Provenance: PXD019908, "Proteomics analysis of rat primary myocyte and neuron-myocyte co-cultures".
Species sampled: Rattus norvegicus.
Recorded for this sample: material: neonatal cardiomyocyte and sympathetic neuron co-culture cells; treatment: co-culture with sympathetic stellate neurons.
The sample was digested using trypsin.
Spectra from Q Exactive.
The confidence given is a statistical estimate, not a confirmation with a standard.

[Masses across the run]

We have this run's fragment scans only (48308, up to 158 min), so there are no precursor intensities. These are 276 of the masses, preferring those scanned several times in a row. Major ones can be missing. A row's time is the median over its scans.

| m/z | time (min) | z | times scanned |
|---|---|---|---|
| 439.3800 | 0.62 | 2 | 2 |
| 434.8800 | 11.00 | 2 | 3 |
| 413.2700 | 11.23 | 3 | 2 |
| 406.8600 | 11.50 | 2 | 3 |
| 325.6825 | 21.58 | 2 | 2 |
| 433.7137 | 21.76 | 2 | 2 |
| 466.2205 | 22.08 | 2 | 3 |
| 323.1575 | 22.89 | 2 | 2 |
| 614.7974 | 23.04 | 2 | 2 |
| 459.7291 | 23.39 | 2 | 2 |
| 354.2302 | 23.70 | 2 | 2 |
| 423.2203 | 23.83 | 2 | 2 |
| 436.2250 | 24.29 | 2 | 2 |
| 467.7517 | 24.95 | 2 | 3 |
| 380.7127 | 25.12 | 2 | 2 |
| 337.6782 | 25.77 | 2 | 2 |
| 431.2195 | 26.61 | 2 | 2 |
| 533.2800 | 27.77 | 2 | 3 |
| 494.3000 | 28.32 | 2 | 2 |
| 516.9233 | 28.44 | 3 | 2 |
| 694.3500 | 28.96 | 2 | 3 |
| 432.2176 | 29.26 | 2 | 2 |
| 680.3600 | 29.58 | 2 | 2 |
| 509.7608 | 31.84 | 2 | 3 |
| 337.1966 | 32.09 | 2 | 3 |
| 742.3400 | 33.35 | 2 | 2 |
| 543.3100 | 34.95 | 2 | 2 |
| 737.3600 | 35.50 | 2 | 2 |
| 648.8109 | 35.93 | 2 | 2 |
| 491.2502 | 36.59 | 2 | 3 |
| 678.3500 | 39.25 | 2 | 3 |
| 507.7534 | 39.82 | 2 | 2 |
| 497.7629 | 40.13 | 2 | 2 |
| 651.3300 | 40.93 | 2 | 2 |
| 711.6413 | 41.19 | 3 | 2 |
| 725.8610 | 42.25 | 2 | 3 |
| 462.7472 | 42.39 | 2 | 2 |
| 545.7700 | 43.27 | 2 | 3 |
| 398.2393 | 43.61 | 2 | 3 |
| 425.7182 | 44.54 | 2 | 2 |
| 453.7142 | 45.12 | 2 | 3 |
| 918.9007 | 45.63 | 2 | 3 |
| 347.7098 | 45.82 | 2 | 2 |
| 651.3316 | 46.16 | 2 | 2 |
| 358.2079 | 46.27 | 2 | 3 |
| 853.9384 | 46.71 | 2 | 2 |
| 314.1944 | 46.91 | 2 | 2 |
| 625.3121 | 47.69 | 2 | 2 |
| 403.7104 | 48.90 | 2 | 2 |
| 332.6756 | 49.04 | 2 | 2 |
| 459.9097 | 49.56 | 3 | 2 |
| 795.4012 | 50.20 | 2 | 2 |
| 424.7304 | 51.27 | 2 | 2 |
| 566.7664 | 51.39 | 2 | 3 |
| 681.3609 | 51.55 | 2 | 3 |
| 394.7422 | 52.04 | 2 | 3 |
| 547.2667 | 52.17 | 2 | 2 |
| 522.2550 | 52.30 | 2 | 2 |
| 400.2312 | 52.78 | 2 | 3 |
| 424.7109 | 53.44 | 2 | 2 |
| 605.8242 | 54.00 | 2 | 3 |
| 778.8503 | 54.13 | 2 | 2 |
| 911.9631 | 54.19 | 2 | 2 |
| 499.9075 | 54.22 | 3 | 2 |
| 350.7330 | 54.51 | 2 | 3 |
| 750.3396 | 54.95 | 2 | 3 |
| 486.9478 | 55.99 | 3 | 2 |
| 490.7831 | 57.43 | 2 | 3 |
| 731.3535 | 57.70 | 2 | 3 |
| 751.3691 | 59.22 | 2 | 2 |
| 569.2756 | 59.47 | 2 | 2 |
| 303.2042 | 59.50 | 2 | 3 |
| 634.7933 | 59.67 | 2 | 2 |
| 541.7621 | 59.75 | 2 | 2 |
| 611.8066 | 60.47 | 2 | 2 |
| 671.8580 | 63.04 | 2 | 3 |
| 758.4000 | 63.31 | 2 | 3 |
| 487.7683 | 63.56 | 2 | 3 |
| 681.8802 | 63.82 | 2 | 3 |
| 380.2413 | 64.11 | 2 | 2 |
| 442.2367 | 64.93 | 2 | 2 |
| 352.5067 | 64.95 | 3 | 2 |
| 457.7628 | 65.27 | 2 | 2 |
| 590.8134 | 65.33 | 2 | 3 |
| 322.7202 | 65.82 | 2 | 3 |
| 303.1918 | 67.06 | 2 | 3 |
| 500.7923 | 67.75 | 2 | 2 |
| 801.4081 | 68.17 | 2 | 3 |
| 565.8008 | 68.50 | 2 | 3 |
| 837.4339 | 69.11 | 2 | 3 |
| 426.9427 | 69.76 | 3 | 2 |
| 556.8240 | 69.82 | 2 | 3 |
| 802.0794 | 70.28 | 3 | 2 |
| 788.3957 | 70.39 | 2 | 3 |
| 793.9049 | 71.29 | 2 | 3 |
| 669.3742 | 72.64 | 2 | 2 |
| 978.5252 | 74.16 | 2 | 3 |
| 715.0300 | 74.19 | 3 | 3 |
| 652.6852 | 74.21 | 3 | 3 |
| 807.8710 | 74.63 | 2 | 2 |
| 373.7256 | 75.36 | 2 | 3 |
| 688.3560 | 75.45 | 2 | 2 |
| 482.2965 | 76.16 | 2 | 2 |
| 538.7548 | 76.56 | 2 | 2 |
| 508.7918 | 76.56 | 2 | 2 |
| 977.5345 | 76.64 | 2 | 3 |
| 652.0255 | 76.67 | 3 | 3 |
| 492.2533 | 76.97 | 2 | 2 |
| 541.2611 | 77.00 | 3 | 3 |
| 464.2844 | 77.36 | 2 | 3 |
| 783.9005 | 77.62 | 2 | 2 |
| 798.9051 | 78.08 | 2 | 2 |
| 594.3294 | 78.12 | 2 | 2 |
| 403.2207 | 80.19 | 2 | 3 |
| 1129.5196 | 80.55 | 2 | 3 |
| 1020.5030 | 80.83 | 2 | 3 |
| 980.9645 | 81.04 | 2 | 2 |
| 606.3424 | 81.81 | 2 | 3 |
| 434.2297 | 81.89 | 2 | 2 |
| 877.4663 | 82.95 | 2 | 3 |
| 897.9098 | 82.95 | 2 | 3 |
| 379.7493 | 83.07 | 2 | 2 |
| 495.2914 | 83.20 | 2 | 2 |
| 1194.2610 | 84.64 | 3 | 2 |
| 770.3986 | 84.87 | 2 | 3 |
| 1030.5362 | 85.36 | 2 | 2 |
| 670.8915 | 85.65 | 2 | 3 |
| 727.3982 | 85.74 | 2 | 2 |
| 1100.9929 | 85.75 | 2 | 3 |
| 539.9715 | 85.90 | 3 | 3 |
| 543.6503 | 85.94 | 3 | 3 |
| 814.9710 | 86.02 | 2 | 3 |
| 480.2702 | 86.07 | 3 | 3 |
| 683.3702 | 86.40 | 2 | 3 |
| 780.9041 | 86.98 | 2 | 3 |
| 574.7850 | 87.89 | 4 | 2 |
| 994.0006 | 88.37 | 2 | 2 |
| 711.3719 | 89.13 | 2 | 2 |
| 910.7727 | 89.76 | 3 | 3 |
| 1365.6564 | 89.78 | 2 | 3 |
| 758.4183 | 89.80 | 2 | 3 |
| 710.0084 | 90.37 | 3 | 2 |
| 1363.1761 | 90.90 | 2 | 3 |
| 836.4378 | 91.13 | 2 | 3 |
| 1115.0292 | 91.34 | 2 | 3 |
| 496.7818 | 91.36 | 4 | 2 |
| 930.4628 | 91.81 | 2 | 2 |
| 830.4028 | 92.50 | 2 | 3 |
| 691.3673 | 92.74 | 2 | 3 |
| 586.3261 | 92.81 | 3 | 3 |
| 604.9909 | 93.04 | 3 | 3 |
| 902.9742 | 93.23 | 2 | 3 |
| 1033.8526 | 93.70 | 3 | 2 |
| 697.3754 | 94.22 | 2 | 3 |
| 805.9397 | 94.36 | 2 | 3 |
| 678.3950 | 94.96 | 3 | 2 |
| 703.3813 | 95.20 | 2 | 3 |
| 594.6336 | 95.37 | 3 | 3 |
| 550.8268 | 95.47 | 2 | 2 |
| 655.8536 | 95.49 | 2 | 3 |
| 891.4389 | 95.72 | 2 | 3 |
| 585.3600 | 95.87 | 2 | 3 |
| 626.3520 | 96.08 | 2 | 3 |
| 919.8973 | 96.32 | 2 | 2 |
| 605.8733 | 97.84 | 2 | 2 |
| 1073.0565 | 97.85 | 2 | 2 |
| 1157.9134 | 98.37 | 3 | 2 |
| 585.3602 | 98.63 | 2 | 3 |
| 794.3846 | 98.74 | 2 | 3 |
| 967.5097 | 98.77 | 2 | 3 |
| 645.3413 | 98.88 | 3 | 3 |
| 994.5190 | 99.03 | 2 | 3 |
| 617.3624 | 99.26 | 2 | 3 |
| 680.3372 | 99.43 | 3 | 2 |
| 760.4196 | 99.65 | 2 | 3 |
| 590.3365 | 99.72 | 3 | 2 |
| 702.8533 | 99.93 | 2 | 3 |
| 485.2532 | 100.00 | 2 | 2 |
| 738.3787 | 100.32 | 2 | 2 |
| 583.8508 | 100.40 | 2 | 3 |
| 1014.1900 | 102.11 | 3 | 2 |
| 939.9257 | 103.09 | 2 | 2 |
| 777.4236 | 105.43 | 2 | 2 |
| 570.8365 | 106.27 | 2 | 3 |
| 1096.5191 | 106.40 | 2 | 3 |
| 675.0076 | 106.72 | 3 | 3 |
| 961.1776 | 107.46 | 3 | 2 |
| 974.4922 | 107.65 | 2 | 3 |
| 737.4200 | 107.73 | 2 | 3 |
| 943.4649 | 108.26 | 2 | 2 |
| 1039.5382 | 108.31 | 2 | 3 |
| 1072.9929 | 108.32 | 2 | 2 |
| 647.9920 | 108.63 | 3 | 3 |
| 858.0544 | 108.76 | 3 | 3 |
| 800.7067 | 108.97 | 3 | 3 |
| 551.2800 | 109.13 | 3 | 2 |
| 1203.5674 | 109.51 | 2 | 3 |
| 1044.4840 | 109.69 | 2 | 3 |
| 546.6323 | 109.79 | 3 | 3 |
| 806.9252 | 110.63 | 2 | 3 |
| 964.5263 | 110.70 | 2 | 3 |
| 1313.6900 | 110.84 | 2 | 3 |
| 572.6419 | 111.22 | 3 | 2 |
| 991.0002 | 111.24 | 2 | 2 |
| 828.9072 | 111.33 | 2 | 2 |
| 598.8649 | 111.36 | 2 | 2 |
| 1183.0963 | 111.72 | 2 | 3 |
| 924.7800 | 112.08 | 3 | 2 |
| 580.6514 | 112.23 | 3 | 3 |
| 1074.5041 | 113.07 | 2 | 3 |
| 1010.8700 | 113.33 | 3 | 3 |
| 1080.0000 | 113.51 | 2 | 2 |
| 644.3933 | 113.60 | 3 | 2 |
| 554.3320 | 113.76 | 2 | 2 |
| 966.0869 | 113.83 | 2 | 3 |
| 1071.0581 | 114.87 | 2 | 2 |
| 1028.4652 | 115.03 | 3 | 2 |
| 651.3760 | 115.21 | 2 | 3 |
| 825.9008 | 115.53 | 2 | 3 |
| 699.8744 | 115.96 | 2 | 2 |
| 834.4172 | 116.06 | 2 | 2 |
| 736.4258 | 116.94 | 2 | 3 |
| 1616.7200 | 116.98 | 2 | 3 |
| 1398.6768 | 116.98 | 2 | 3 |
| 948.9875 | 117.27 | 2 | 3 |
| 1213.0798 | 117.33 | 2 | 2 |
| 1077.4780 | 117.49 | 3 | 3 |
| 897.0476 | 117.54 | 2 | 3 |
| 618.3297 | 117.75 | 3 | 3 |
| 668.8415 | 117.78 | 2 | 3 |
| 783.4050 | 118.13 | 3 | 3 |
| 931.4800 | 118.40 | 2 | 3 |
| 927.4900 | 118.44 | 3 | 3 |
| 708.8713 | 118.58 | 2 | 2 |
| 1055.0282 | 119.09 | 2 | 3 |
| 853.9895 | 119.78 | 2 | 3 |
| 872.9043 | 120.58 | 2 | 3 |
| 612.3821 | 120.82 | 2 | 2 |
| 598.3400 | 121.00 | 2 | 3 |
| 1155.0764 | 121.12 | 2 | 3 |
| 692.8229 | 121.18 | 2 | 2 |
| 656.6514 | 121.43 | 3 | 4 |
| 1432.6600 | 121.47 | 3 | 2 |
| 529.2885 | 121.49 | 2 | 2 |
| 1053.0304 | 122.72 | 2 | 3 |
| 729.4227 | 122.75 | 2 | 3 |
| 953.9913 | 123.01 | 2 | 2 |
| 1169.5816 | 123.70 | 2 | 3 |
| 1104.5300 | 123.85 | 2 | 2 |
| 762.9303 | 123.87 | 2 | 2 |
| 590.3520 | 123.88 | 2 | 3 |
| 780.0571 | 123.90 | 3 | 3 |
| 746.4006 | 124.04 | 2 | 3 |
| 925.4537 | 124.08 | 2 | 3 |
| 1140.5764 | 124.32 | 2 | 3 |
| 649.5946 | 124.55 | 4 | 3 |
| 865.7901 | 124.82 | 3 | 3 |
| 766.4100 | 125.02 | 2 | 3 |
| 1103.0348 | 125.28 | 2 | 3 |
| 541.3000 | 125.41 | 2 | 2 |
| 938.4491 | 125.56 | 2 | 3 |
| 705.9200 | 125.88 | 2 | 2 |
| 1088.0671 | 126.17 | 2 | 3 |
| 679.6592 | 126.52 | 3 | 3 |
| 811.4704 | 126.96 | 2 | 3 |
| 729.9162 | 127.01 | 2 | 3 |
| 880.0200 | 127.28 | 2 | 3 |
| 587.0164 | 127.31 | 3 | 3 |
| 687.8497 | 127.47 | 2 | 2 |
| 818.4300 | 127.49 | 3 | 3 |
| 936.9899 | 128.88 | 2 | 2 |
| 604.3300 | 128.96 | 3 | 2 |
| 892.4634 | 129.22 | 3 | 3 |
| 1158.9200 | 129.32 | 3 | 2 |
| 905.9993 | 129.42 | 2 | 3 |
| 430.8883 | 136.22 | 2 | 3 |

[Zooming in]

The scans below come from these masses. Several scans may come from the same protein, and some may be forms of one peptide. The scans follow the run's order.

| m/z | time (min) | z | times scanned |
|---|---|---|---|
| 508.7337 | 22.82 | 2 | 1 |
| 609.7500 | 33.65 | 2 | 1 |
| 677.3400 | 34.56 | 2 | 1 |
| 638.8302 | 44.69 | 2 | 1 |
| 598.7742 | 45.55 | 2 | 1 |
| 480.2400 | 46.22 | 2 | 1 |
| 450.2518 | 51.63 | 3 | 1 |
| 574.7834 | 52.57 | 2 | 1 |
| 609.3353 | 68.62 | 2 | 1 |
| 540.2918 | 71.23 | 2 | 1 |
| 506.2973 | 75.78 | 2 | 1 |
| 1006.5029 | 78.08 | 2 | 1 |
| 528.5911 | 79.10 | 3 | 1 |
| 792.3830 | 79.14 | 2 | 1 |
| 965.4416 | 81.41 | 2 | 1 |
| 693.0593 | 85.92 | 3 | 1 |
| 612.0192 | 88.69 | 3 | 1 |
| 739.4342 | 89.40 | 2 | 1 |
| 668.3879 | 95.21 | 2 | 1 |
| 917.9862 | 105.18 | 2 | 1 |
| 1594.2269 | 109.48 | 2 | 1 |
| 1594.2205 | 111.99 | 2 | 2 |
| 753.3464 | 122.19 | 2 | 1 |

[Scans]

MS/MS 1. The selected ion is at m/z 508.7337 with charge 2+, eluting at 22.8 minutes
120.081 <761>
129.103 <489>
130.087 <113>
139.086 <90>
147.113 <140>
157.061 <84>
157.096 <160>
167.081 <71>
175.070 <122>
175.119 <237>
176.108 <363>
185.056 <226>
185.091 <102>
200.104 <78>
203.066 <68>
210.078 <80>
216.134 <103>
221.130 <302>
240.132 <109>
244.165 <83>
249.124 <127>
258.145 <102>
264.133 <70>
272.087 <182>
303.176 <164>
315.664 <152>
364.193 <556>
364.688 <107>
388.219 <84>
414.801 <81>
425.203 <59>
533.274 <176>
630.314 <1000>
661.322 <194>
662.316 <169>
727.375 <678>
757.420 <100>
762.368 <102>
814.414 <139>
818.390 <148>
Fragment matches:
mz,ion
175.119,y1 +R
303.176,y2 +Q
533.274,y4 +TE
630.314,y5 +P
315.664,y5^2
727.375,y6 +P
364.193,y6^2
814.414,y7 +S
203.066,b2 +DS
185.056,b2-H2O
272.087,b3-H2O
175.070,a2
157.096,int. SP-CO
167.081,int. SP-H2O
185.091,int. SP
425.203,int. PPTE
Possible sequences:
1. DSSPPTEQR (confidence 99%)
Protein: ADP-sugar pyrophosphatase (Nudt5, Q6AY63)

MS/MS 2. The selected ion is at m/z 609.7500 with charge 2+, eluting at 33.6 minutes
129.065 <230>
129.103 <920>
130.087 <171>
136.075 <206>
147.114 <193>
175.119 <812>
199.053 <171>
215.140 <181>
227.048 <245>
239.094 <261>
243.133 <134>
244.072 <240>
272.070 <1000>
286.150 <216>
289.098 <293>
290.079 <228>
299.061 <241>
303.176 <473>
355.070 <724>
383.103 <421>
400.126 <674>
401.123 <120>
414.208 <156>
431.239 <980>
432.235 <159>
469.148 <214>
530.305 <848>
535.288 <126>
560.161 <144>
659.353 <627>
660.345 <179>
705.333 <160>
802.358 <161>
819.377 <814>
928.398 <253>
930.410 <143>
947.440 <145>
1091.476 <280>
Fragment matches:
mz,ion
175.119,y1 +R
303.176,y2 +Q
431.239,y3 +Q
530.305,y4 +V
659.353,y5 +E
819.377,y6 +C(cam)
947.440,y7 +Q
272.070,b2 +C(cam)Q(-nh3)
400.126,b3 +Q
560.161,b4 +C(cam)
286.150,y2-NH3
414.208,y3-NH3
802.358,y6-NH3
930.410,y7-NH3
383.103,b3-NH3
244.072,a2
289.098,int. QC(cam)
290.079,int. C(cam)E
Possible sequences:
1. C(cam)Q(-nh3)QC(cam)EVQQR (confidence 50%)
2. C(cam)QQ(-nh3)C(cam)EVQQR (confidence 25%)
3. something unlisted (confidence 25%)
Protein: Sarcolemmal membrane-associated protein (Slmap, P0C219), if the peptide is right

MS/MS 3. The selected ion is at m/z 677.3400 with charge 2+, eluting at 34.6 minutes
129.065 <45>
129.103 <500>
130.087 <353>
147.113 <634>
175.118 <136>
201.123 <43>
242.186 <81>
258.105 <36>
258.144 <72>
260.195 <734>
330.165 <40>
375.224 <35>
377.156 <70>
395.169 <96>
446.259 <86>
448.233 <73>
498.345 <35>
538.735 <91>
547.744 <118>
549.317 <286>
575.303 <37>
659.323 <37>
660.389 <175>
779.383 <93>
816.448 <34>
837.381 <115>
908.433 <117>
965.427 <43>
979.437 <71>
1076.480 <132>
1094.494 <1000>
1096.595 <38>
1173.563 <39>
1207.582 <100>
Fragment matches:
mz,ion
147.113,y1 +K
260.195,y2 +L
375.224,y3 +D
446.259,y4 +A
575.303,y5 +E
1096.595,y9
258.105,b2 +EQ
395.169,b3 +H
779.383,b6 +LRD
908.433,b7 +E
1094.494,b9 +AD
547.744,b9^2
1207.582,b10 +L
129.103,y1-H2O
130.087,y1-NH3
242.186,y2-H2O
377.156,b3-H2O
1076.480,b9-H2O
538.735,b9-H2O^2
Possible sequences:
1. EQHLRDEADLK (confidence 99%)
Protein: Sarcolemmal membrane-associated protein (Slmap, P0C219)

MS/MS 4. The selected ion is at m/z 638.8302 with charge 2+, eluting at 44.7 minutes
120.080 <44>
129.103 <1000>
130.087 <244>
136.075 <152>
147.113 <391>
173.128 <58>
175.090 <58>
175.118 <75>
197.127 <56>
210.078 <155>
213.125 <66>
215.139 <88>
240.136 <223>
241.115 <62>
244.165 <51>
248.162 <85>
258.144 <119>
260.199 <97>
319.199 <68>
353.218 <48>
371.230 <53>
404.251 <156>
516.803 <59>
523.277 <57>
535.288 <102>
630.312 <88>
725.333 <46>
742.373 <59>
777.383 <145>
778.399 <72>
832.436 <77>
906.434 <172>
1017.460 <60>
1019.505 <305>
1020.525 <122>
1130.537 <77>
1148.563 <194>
Fragment matches:
mz,ion
147.113,y1 +K
260.199,y2 +L
404.251,y4 +GS
535.288,y5 +M
777.383,y7 +NQ
906.434,y8 +E
1019.505,y9 +L
1148.563,y10 +E
258.144,b2 +KE
371.230,b3 +L
742.373,b6 +ENQ
1017.460,b9 +MGS
1130.537,b10 +L
129.103,y1-H2O
130.087,y1-NH3
240.136,b2-H2O
241.115,b2-NH3
353.218,b3-H2O
725.333,b6-NH3
630.312,precursor-NH3^2
Possible sequences:
1. KELENQMGSLK (confidence 99%)
Protein: Sarcolemmal membrane-associated protein (Slmap, P0C219)

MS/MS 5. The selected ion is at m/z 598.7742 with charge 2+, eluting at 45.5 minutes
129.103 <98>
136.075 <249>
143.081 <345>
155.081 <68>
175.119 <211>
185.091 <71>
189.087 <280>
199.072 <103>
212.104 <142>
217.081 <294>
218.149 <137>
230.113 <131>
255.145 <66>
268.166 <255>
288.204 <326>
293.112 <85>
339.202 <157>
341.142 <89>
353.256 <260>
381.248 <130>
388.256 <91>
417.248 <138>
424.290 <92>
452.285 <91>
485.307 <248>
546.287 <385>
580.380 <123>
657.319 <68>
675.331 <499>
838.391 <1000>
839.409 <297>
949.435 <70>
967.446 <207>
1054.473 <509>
Fragment matches:
mz,ion
175.119,y1 +R
288.204,y2 +I
417.248,y3 +E
546.287,y4 +E
675.331,y5 +E
838.391,y6 +Y
967.446,y7 +E
1054.473,y8 +S
143.081,b2 +AA
230.113,b3 +S
657.319,y5-H2O
949.435,y7-H2O
212.104,b3-H2O
341.142,b4-H2O
189.087,int. SE-CO
199.072,int. SE-H2O
217.081,int. SE
293.112,int. EY
136.075,Imm-Y
Possible sequences:
1. AASEYEEEIR (confidence 99%)
Protein: Sarcolemmal membrane-associated protein (Slmap, P0C219)

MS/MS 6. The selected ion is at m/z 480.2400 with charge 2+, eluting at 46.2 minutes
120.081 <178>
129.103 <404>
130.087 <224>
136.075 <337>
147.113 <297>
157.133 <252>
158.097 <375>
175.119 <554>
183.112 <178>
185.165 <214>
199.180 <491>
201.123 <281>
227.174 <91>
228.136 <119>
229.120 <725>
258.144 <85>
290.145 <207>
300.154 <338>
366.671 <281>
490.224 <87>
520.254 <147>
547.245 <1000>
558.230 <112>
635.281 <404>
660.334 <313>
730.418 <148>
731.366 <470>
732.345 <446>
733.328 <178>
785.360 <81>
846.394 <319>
Fragment matches:
mz,ion
175.119,y1 +R
290.145,y2 +D
490.224,y4 +AE
547.245,y5 +G
660.334,y6 +L
731.366,y7 +A
846.394,y8 +D
229.120,b2 +LD
300.154,b3 +A
785.360,b8
201.123,a2
Possible sequences:
1. LDALGAEDR (confidence 90%)
Protein: ADP-sugar pyrophosphatase (Nudt5, Q6AY63)

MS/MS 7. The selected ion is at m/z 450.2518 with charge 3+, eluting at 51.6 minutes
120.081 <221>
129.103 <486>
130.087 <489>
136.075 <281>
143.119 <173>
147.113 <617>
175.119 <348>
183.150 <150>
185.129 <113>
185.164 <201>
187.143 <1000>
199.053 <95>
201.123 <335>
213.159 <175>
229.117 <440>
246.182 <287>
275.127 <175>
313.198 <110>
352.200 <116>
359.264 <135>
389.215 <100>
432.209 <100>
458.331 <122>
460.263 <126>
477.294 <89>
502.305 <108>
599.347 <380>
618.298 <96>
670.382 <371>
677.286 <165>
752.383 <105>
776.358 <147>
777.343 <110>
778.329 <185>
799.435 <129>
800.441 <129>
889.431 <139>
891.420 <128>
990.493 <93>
Fragment matches:
mz,ion
147.113,y1 +K
246.182,y2 +V
359.264,y3 +L
458.331,y4 +V
352.200,b3 +TLH
618.298,b5 +HE
778.329,b6 +C(cam)
891.420,b7 +I
990.493,b8 +V
129.103,y1-H2O
130.087,y1-NH3
187.143,a2
Possible sequences:
1. TLHHEC(cam)IVLVK (confidence 99%)
Protein: ADP-sugar pyrophosphatase (Nudt5, Q6AY63)

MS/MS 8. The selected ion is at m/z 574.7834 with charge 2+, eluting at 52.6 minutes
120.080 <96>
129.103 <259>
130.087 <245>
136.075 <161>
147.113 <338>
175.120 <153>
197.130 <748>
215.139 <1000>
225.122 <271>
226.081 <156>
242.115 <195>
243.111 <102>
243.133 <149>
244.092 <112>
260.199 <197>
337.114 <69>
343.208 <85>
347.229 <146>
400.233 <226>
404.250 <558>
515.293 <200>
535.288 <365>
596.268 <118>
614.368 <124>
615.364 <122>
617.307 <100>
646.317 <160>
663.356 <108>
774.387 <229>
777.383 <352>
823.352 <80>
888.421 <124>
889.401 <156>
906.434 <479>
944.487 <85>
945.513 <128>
Compared with scan 4, this peptide measures about 128.09 Da lighter. Recurring here: scan 4's y1, y2, y4, y5, y7 and y8. Moved by the same mass: scan 4's b3 to 243.133 (b2 here).
Fragment matches:
mz,ion
147.113,y1 +K
260.199,y2 +L
347.229,y3 +S
404.250,y4 +G
535.288,y5 +M
663.356,y6 +Q
777.383,y7 +N
906.434,y8 +E
243.133,b2 +EL
129.103,y1-H2O
130.087,y1-NH3
646.317,y6-NH3
888.421,y8-H2O
889.401,y8-NH3
225.122,b2-H2O
596.268,b5-H2O
215.139,a2
226.081,int. EN-H2O
243.111,int. NQ
244.092,int. EN
Possible sequences:
1. ELENQMGSLK (confidence 99%)
Protein: Sarcolemmal membrane-associated protein (Slmap, P0C219)

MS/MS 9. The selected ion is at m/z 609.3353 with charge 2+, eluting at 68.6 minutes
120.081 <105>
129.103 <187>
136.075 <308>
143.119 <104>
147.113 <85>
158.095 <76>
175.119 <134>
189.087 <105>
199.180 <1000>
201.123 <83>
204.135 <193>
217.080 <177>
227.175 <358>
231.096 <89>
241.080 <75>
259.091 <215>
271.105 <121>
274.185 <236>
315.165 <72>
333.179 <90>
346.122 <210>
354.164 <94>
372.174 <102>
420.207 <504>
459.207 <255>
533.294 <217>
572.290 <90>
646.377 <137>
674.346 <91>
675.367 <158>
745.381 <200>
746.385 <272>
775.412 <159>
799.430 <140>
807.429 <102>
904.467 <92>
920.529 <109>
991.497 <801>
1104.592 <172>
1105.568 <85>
Fragment matches:
mz,ion
147.113,y1 +K
204.135,y2 +G
333.179,y3 +E
420.207,y4 +S
533.294,y5 +I
646.377,y6 +L
775.412,y7 +E
904.467,y8 +E
991.497,y9 +S
1104.592,y10 +L
227.175,b2 +IL
572.290,b5 +SEE
129.103,y1-H2O
315.165,y3-H2O
199.180,a2
189.087,int. SE-CO
201.123,int. LS
217.080,int. SE
231.096,int. EE-CO
241.080,int. EE-H2O
259.091,int. EE
459.207,int. LSEE
Possible sequences:
1. ILSEELISEGK (confidence 99%)
Protein: ADP-sugar pyrophosphatase (Nudt5, Q6AY63)

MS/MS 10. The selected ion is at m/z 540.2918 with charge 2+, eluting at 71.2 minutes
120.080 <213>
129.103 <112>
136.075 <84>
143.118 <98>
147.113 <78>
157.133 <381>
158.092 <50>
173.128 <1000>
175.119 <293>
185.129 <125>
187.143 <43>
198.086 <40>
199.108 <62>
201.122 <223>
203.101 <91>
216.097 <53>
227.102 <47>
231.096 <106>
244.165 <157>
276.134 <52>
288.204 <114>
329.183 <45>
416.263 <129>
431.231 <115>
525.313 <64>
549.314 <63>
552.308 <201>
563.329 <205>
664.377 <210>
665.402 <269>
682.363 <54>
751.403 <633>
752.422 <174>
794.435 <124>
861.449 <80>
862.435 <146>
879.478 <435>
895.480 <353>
Fragment matches:
mz,ion
175.119,y1 +R
288.204,y2 +L
416.263,y3 +Q
563.329,y4 +F
664.377,y5 +T
751.403,y6 +S
879.478,y7 +Q
201.122,b2 +SL
329.183,b3 +Q
158.092,y1-NH3
861.449,y7-H2O
862.435,y7-NH3
431.231,y7-H2O^2
173.128,a2
198.086,int. QS-H2O
216.097,int. QS
276.134,int. FQ
120.080,Imm-F
Possible sequences:
1. SLQSTFQLR (confidence 90%)
Protein: Sarcolemmal membrane-associated protein (Slmap, P0C219)

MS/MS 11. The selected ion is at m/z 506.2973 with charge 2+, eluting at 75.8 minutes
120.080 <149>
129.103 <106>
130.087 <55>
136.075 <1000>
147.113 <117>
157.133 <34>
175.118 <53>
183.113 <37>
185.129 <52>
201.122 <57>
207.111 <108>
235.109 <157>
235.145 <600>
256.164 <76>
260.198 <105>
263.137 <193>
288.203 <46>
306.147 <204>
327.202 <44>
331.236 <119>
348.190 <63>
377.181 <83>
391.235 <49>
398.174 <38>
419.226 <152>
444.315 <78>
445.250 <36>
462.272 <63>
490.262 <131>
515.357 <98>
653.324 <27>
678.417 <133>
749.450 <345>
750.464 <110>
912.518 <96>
Fragment matches:
mz,ion
147.113,y1 +K
260.198,y2 +L
331.236,y3 +A
444.315,y4 +L
515.357,y5 +A
678.417,y6 +Y
749.450,y7 +A
912.518,y8 +Y
263.137,b2 +VY
129.103,y1-H2O
130.087,y1-NH3
235.145,a2
157.133,int. AL-CO
185.129,int. AL
207.111,int. YA-CO
235.109,int. YA
256.164,int. ALA
306.147,int. AYA
348.190,int. YAL
398.174,int. YAY
419.226,int. AYAL
136.075,Imm-Y
Possible sequences:
1. VYAYALALK (confidence 99%)
Protein: ADP-sugar pyrophosphatase (Nudt5, Q6AY63)

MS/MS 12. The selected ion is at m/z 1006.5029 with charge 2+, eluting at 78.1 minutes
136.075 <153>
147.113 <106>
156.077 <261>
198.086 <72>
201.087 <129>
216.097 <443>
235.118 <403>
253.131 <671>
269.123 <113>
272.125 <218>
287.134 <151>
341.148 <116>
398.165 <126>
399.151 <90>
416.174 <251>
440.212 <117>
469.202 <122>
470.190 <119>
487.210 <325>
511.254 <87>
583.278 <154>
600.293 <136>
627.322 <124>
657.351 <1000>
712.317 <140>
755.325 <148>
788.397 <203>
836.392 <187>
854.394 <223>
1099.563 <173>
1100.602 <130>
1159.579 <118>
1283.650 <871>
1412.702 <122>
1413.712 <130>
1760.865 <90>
Fragment matches:
mz,ion
147.113,y1 +K
657.351,y6
788.397,y7 +M
1099.563,y10 +PTL
1283.650,y12 +PS
1412.702,y13 +E
216.097,b2 +NT
287.134,b3 +A
416.174,b4 +E
487.210,b5 +A
600.293,b6 +L
198.086,b2-H2O
269.123,b3-H2O
398.165,b4-H2O
399.151,b4-NH3
469.202,b5-H2O
470.190,b5-NH3
583.278,b6-NH3
712.317,b7-NH3
201.087,int. AE
440.212,int. PQDV
1413.712,y13 iso1
Possible sequences:
1. NTAEALEPSPTLMPQDVAK (confidence 99%)
Protein: Colon carcinoma-associated antigen pE4 (Q7M048)

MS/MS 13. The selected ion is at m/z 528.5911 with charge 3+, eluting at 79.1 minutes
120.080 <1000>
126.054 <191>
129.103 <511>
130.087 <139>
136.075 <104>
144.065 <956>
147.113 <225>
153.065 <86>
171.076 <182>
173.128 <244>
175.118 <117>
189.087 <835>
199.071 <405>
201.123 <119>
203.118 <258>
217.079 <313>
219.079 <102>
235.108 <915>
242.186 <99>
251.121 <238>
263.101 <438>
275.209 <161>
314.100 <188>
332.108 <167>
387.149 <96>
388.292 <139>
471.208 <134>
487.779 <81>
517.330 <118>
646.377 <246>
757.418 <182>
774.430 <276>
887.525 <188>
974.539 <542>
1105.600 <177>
Fragment matches:
mz,ion
147.113,y1 +K
275.209,y2 +K
388.292,y3 +L
517.330,y4 +E
646.377,y5 +E
774.430,y6 +Q
887.525,y7 +L
974.539,y8 +S
487.779,y8^2
1105.600,y9 +M
217.079,b2 +DT
332.108,b3 +D
129.103,y1-H2O
130.087,y1-NH3
757.418,y6-NH3
199.071,b2-H2O
314.100,b3-H2O
189.087,a2
173.128,int. SL-CO
201.123,int. SL
219.079,int. MS
235.108,int. DF-CO
242.186,int. LK
263.101,int. DF
387.149,int. QEE
120.080,Imm-F
Possible sequences:
1. DTDFMSLQEELKK (confidence 99%)
Protein: Sarcolemmal membrane-associated protein (Slmap, P0C219)

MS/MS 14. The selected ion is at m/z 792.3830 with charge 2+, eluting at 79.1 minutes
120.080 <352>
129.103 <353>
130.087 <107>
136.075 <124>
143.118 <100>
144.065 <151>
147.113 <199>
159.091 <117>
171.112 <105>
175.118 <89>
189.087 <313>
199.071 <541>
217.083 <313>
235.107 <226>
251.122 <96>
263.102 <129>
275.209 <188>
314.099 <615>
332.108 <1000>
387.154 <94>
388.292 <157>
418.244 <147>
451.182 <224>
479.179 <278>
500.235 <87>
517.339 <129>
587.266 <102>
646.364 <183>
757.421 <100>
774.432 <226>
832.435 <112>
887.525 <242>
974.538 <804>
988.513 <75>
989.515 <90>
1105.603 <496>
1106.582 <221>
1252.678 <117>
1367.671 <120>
Same neutral mass as scan 13, at another charge and at about the same time. Recurring here: that scan's y1, y2, y3, y4, y6, y7, y8 and y9.
Fragment matches:
mz,ion
147.113,y1 +K
275.209,y2 +K
388.292,y3 +L
517.339,y4 +E
774.432,y6 +QE
887.525,y7 +L
974.538,y8 +S
1105.603,y9 +M
1252.678,y10 +F
1367.671,y11 +D
217.083,b2 +DT
332.108,b3 +D
479.179,b4 +F
129.103,y1-H2O
130.087,y1-NH3
757.421,y6-NH3
199.071,b2-H2O
314.099,b3-H2O
189.087,a2
451.182,a4
235.107,int. DF-CO
263.102,int. DF
387.154,int. QEE
500.235,int. LQEE
120.080,Imm-F
Possible sequences:
1. DTDFMSLQEELKK (confidence 99%)
Protein: Sarcolemmal membrane-associated protein (Slmap, P0C219)

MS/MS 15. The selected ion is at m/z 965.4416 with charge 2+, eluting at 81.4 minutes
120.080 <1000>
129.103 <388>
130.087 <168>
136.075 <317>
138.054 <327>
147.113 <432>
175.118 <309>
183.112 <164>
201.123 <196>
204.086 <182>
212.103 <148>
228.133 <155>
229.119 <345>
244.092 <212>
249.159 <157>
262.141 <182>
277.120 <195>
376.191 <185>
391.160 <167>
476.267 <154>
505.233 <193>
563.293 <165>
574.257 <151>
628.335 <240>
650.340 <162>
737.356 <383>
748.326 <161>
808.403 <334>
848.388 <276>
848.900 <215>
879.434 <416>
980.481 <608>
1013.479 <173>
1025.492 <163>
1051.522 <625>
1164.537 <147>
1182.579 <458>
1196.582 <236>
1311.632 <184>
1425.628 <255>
Fragment matches:
mz,ion
147.113,y1 +K
476.267,y4 +SLE
563.293,y5 +S
650.340,y6 +S
737.356,y7 +S
808.403,y8 +A
879.434,y9 +A
980.481,y10 +T
1051.522,y11 +A
1182.579,y12 +M
1311.632,y13 +E
1425.628,y14 +N
229.119,b2 +LD
376.191,b3 +F
505.233,b4 +E
748.326,b6 +NE
129.103,y1-H2O
130.087,y1-NH3
1164.537,y12-H2O
201.123,a2
244.092,int. EN
277.120,int. FE
391.160,int. FEN
120.080,Imm-F
Possible sequences:
1. LDFENEMATAASSSSLEK (confidence 99%)
Protein: Actin, aortic smooth muscle (Acta2, P62738) (or a close relative)

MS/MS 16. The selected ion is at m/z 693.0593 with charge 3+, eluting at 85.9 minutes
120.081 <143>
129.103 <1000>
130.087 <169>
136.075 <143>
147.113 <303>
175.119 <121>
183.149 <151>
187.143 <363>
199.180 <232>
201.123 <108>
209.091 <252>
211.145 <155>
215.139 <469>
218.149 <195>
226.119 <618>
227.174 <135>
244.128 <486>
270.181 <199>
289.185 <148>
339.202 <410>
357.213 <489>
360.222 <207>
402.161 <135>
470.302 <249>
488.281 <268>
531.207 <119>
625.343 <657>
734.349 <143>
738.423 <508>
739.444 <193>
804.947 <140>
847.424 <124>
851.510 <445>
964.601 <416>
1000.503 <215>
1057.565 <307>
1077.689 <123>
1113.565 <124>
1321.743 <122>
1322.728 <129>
Fragment matches:
mz,ion
147.113,y1 +K
218.149,y2 +A
289.185,y3 +A
360.222,y4 +A
488.281,y5 +Q
625.343,y6 +H
738.423,y7 +L
851.510,y8 +L
964.601,y9 +L
1077.689,y10 +I
1321.743,y12 +DE
244.128,b2 +DK
357.213,b3 +L
470.302,b4 +L
1000.503,b9
1113.565,b10 +I
129.103,y1-H2O
130.087,y1-NH3
201.123,y2-NH3
226.119,b2-H2O
339.202,b3-H2O
1322.728,b12-NH3
199.180,int. LL-CO
227.174,int. LL
402.161,int. SAQD
Possible sequences:
1. DKLLSAQDEILLLHQAAAK (confidence 99%)
Protein: Sarcolemmal membrane-associated protein (Slmap, P0C219)

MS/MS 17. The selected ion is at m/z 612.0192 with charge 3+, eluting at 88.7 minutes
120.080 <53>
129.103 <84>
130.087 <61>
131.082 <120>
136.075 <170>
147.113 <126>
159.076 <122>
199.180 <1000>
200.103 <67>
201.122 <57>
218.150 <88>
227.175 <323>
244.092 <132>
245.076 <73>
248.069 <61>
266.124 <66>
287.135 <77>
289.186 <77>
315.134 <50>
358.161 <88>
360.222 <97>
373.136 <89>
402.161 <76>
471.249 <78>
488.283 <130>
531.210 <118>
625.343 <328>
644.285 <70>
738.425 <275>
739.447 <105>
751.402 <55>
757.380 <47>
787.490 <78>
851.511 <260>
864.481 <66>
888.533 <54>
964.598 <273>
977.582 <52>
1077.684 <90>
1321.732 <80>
Compared with scan 16, this peptide measures about 243.12 Da lighter. Shared peaks include scan 16's y4, y5, y6, y7, y8, y9, y10 and y12. Moved by the same mass: that scan's b4 to 227.175 (b2 here), b9 to 757.380 (b7 here).
Fragment matches:
mz,ion
147.113,y1 +K
218.150,y2 +A
289.186,y3 +A
360.222,y4 +A
488.283,y5 +Q
625.343,y6 +H
738.425,y7 +L
851.511,y8 +L
964.598,y9 +L
1077.684,y10 +I
1321.732,y12 +DE
227.175,b2 +LL
757.380,b7
129.103,y1-H2O
130.087,y1-NH3
201.122,y2-NH3
471.249,y5-NH3
199.180,a2
131.082,int. SA-CO
159.076,int. SA
200.103,int. AQ
244.092,int. QD
245.076,int. DE
266.124,int. HQ
287.135,int. SAQ
358.161,int. DEI
373.136,int. QDE
402.161,int. SAQD
Possible sequences:
1. LLSAQDEILLLHQAAAK (confidence 99%)
Protein: Sarcolemmal membrane-associated protein (Slmap, P0C219)

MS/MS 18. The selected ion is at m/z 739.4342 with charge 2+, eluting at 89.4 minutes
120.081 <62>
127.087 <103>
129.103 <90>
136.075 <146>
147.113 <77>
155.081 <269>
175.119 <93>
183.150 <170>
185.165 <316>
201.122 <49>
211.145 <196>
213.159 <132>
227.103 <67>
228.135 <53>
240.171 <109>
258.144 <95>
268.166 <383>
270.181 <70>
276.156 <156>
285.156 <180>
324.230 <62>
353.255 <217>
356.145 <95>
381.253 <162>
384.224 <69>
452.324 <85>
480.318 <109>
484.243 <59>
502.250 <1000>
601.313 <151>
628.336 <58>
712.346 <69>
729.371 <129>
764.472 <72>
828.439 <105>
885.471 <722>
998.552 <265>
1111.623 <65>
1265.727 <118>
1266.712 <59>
Fragment matches:
mz,ion
147.113,y1 +K
276.156,y2 +E
502.250,y4 +PE
601.313,y5 +V
729.371,y6 +Q
828.439,y7 +V
885.471,y8 +G
998.552,y9 +I
1111.623,y10 +L
1265.727,y12 +GP
213.159,b2 +VL
270.181,b3 +G
480.318,b5 +PL
129.103,y1-H2O
258.144,y2-H2O
484.243,y4-H2O
712.346,y6-NH3
185.165,a2
452.324,a5
127.087,int. GP-CO
155.081,int. GP
183.150,int. PL-CO
211.145,int. PL
227.103,int. PE
228.135,int. VQ
268.166,int. LGP
285.156,int. GVQ
324.230,int. PLI
356.145,int. PEE
384.224,int. GVQV
Possible sequences:
1. VLGPLIGVQVPEEK (confidence 99%)
Protein: Glutathione S-transferase theta-2 (Gstt2, P30713)

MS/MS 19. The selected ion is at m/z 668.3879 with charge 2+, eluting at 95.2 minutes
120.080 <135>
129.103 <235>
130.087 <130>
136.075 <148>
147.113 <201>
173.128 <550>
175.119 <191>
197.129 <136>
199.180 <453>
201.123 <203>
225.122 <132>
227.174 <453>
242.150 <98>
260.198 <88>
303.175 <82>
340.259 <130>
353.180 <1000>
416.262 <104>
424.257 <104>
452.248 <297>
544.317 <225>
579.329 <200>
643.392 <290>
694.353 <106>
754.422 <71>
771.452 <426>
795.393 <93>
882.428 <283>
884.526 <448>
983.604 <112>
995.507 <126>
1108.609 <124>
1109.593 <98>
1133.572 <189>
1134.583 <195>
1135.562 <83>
Fragment matches:
mz,ion
175.119,y1 +R
303.175,y2 +Q
416.262,y3 +L
544.317,y4 +Q
643.392,y5 +V
771.452,y6 +Q
884.526,y7 +L
983.604,y8 +V
225.122,b2 +(pyro)-QI
353.180,b3 +Q
452.248,b4 +V
754.422,y6-NH3
197.129,a2
424.257,a4
242.150,int. IQ
Possible sequences:
1. (pyro)-QIQVLQVQLQR (confidence 99%)
Protein: a variant or close relative of Sarcolemmal membrane-associated protein (Slmap, P0C219)

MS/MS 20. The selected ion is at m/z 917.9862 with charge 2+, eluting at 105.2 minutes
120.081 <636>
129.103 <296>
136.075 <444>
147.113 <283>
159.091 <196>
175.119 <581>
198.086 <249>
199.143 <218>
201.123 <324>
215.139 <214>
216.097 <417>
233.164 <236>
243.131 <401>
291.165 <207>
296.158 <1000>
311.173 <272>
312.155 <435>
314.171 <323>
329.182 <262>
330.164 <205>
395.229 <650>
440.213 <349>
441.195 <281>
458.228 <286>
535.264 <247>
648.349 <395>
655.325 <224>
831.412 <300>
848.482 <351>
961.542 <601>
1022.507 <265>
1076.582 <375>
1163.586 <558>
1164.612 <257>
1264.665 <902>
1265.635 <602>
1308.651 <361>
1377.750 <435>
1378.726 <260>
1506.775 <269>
Fragment matches:
mz,ion
175.119,y1 +R
535.264,y4 +QMT
648.349,y5 +L
848.482,y7 +SI
961.542,y8 +L
1076.582,y9 +D
1163.586,y10 +S
1264.665,y11 +T
1377.750,y12 +L
1506.775,y13 +E
216.097,b2 +QS
329.182,b3 +L
458.228,b4 +E
198.086,b2-H2O
311.173,b3-H2O
312.155,b3-NH3
440.213,b4-H2O
441.195,b4-NH3
655.325,b6-NH3
201.123,int. SL
215.139,int. LT
243.131,int. LE
330.164,int. SLE
Possible sequences:
1. QSLELTSDLSILQMTR (confidence 90%)
Protein: Sarcolemmal membrane-associated protein (Slmap, P0C219)

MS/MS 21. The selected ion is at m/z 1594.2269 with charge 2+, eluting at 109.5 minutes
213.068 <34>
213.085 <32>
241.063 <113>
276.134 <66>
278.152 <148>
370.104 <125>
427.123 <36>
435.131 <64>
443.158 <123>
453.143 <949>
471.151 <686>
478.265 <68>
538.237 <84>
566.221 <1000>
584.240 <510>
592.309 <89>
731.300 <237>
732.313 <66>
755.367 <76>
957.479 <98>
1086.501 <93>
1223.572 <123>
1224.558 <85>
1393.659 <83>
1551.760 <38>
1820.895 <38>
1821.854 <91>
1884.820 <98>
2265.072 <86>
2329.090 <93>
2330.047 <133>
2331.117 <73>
Fragment matches:
mz,ion
278.152,y2 +MK
478.265,y4 +SI
592.309,y5 +N
755.367,y6 +Y
957.479,y8 +TT
1086.501,y9 +E
1223.572,y10 +H
1393.659,y12 +GI
1551.760,y14 +SA
1884.820,y17 +GM(ox)E
2329.090,y21
241.063,b2 +C(pyrocam)P
370.104,b3 +E
471.151,b4 +T
584.240,b5 +L
731.300,b6 +F
2265.072,y21-CH4SO
453.143,b4-H2O
566.221,b5-H2O
213.068,a2
443.158,a4
276.134,int. FQ
Possible sequences:
1. C(pyrocam)PETLFQPSFIGM(ox)ESAGIHETTYNSIMK (confidence 70%)
2. something unlisted (confidence 30%)
Protein: Actin, aortic smooth muscle (Acta2, P62738) (or a close relative), if the peptide is right

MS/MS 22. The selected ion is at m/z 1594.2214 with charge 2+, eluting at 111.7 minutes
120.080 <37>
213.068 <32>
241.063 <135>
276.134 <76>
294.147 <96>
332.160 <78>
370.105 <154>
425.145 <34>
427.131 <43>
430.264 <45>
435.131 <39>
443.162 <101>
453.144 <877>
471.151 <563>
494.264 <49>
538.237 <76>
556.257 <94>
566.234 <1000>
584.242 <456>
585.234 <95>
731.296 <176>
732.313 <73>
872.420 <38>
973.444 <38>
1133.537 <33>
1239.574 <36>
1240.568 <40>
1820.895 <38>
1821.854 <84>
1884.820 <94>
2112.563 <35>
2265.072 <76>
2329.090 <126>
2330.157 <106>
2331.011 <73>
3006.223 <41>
Fragment matches:
mz,ion
294.147,y2 +M(ox)K
494.264,y4 +SI
872.420,y7 +TYN
1239.574,y10 +HET
1884.820,y17
2329.090,y21
241.063,b2 +C(pyrocam)P
370.105,b3 +E
471.151,b4 +T
584.242,b5 +L
731.296,b6 +F
430.264,y4-CH4SO
2265.072,y21-CH4SO
453.144,b4-H2O
566.234,b5-H2O
213.068,a2
276.134,int. FQ
332.160,int. PSF
120.080,Imm-F
1240.568,y10 iso1
Possible sequences:
1. C(pyrocam)PETLFQPSFIGMESAGIHETTYNSIM(ox)K (confidence 40%)
2. something unlisted (confidence 60%)
Protein: Actin, aortic smooth muscle (Acta2, P62738) (or a close relative), if the peptide is right

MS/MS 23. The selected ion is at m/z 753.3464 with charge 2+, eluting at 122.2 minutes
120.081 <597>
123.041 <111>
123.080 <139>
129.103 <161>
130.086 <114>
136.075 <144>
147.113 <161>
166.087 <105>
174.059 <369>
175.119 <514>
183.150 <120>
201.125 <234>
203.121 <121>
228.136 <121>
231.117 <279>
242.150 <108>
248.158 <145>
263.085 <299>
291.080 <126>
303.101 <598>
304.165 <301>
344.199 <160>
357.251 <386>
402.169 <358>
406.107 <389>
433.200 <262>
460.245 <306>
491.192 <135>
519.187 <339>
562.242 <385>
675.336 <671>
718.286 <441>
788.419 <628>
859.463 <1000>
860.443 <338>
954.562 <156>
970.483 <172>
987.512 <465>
Fragment matches:
mz,ion
175.119,y1 +R
304.165,y2 +E
433.200,y3 +E
562.242,y4 +E
675.336,y5 +L
788.419,y6 +L
859.463,y7 +A
987.512,y8 +Q
291.080,b2 +C(pyrocam)F
406.107,b3 +D
519.187,b4 +L
718.286,b6 +QA
970.483,y8-NH3
263.085,a2
491.192,a4
242.150,int. LQ
120.081,Imm-F
Possible sequences:
1. C(pyrocam)FDLQALLEEER (confidence 75%)
2. something unlisted (confidence 25%)
Protein: a variant or close relative of Sarcolemmal membrane-associated protein (Slmap, P0C219), if the peptide is right

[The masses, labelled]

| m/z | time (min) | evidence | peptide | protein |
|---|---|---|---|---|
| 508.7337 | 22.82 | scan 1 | DSSPPTEQR | Nudt5 |
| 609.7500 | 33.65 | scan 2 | C(cam)Q(-nh3)QC(cam)EVQQR (uncertain) | Slmap, if the peptide is right |
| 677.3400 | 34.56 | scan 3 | EQHLRDEADLK | Slmap |
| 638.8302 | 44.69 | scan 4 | KELENQMGSLK | Slmap |
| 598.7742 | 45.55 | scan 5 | AASEYEEEIR | Slmap |
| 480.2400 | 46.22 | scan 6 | LDALGAEDR | Nudt5 |
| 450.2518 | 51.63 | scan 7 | TLHHEC(cam)IVLVK | Nudt5 |
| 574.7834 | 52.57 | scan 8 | ELENQMGSLK | Slmap |
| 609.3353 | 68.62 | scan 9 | ILSEELISEGK | Nudt5 |
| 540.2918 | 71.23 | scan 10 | SLQSTFQLR | Slmap |
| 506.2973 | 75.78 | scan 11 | VYAYALALK | Nudt5 |
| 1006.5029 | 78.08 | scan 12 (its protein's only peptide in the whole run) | NTAEALEPSPTLMPQDVAK | Colon carcinoma-associated antigen pE4 (Q7M048) (rests on one peptide) |
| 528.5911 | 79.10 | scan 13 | DTDFMSLQEELKK | Slmap |
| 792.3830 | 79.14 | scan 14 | DTDFMSLQEELKK | Slmap |
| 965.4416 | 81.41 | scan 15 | LDFENEMATAASSSSLEK | Acta2 (or a close relative) |
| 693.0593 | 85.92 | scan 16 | DKLLSAQDEILLLHQAAAK | Slmap |
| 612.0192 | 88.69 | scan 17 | LLSAQDEILLLHQAAAK | Slmap |
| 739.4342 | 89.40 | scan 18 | VLGPLIGVQVPEEK | Gstt2 |
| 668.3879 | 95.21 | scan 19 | (pyro)-QIQVLQVQLQR | a variant or close relative of Slmap |
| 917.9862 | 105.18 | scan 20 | QSLELTSDLSILQMTR | Slmap |
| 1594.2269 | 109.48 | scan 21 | C(pyrocam)PETLFQPSFIGM(ox)ESAGIHETTYNSIMK (uncertain) | Acta2 (or a close relative), if the peptide is right |
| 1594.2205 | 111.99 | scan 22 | C(pyrocam)PETLFQPSFIGMESAGIHETTYNSIM(ox)K (only a guess) | Acta2 (or a close relative), if the peptide is right |
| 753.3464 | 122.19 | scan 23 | C(pyrocam)FDLQALLEEER (uncertain) | a variant or close relative of Slmap, if the peptide is right |

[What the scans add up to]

- Scans 1, 6, 7, 9 and 11: 5 peptides of ADP-sugar pyrophosphatase (Nudt5, Q6AY63). These scans cover residues 8-27, 71-81, 182-190 and 197-205 of its 219 residues.
- Scans 3, 4, 5, 8, 10, 13, 14, 16, 17, 19 and 20: 10 peptides of Sarcolemmal membrane-associated protein (Slmap, P0C219) or of its close relatives. Scans 2 and 23 may belong here too.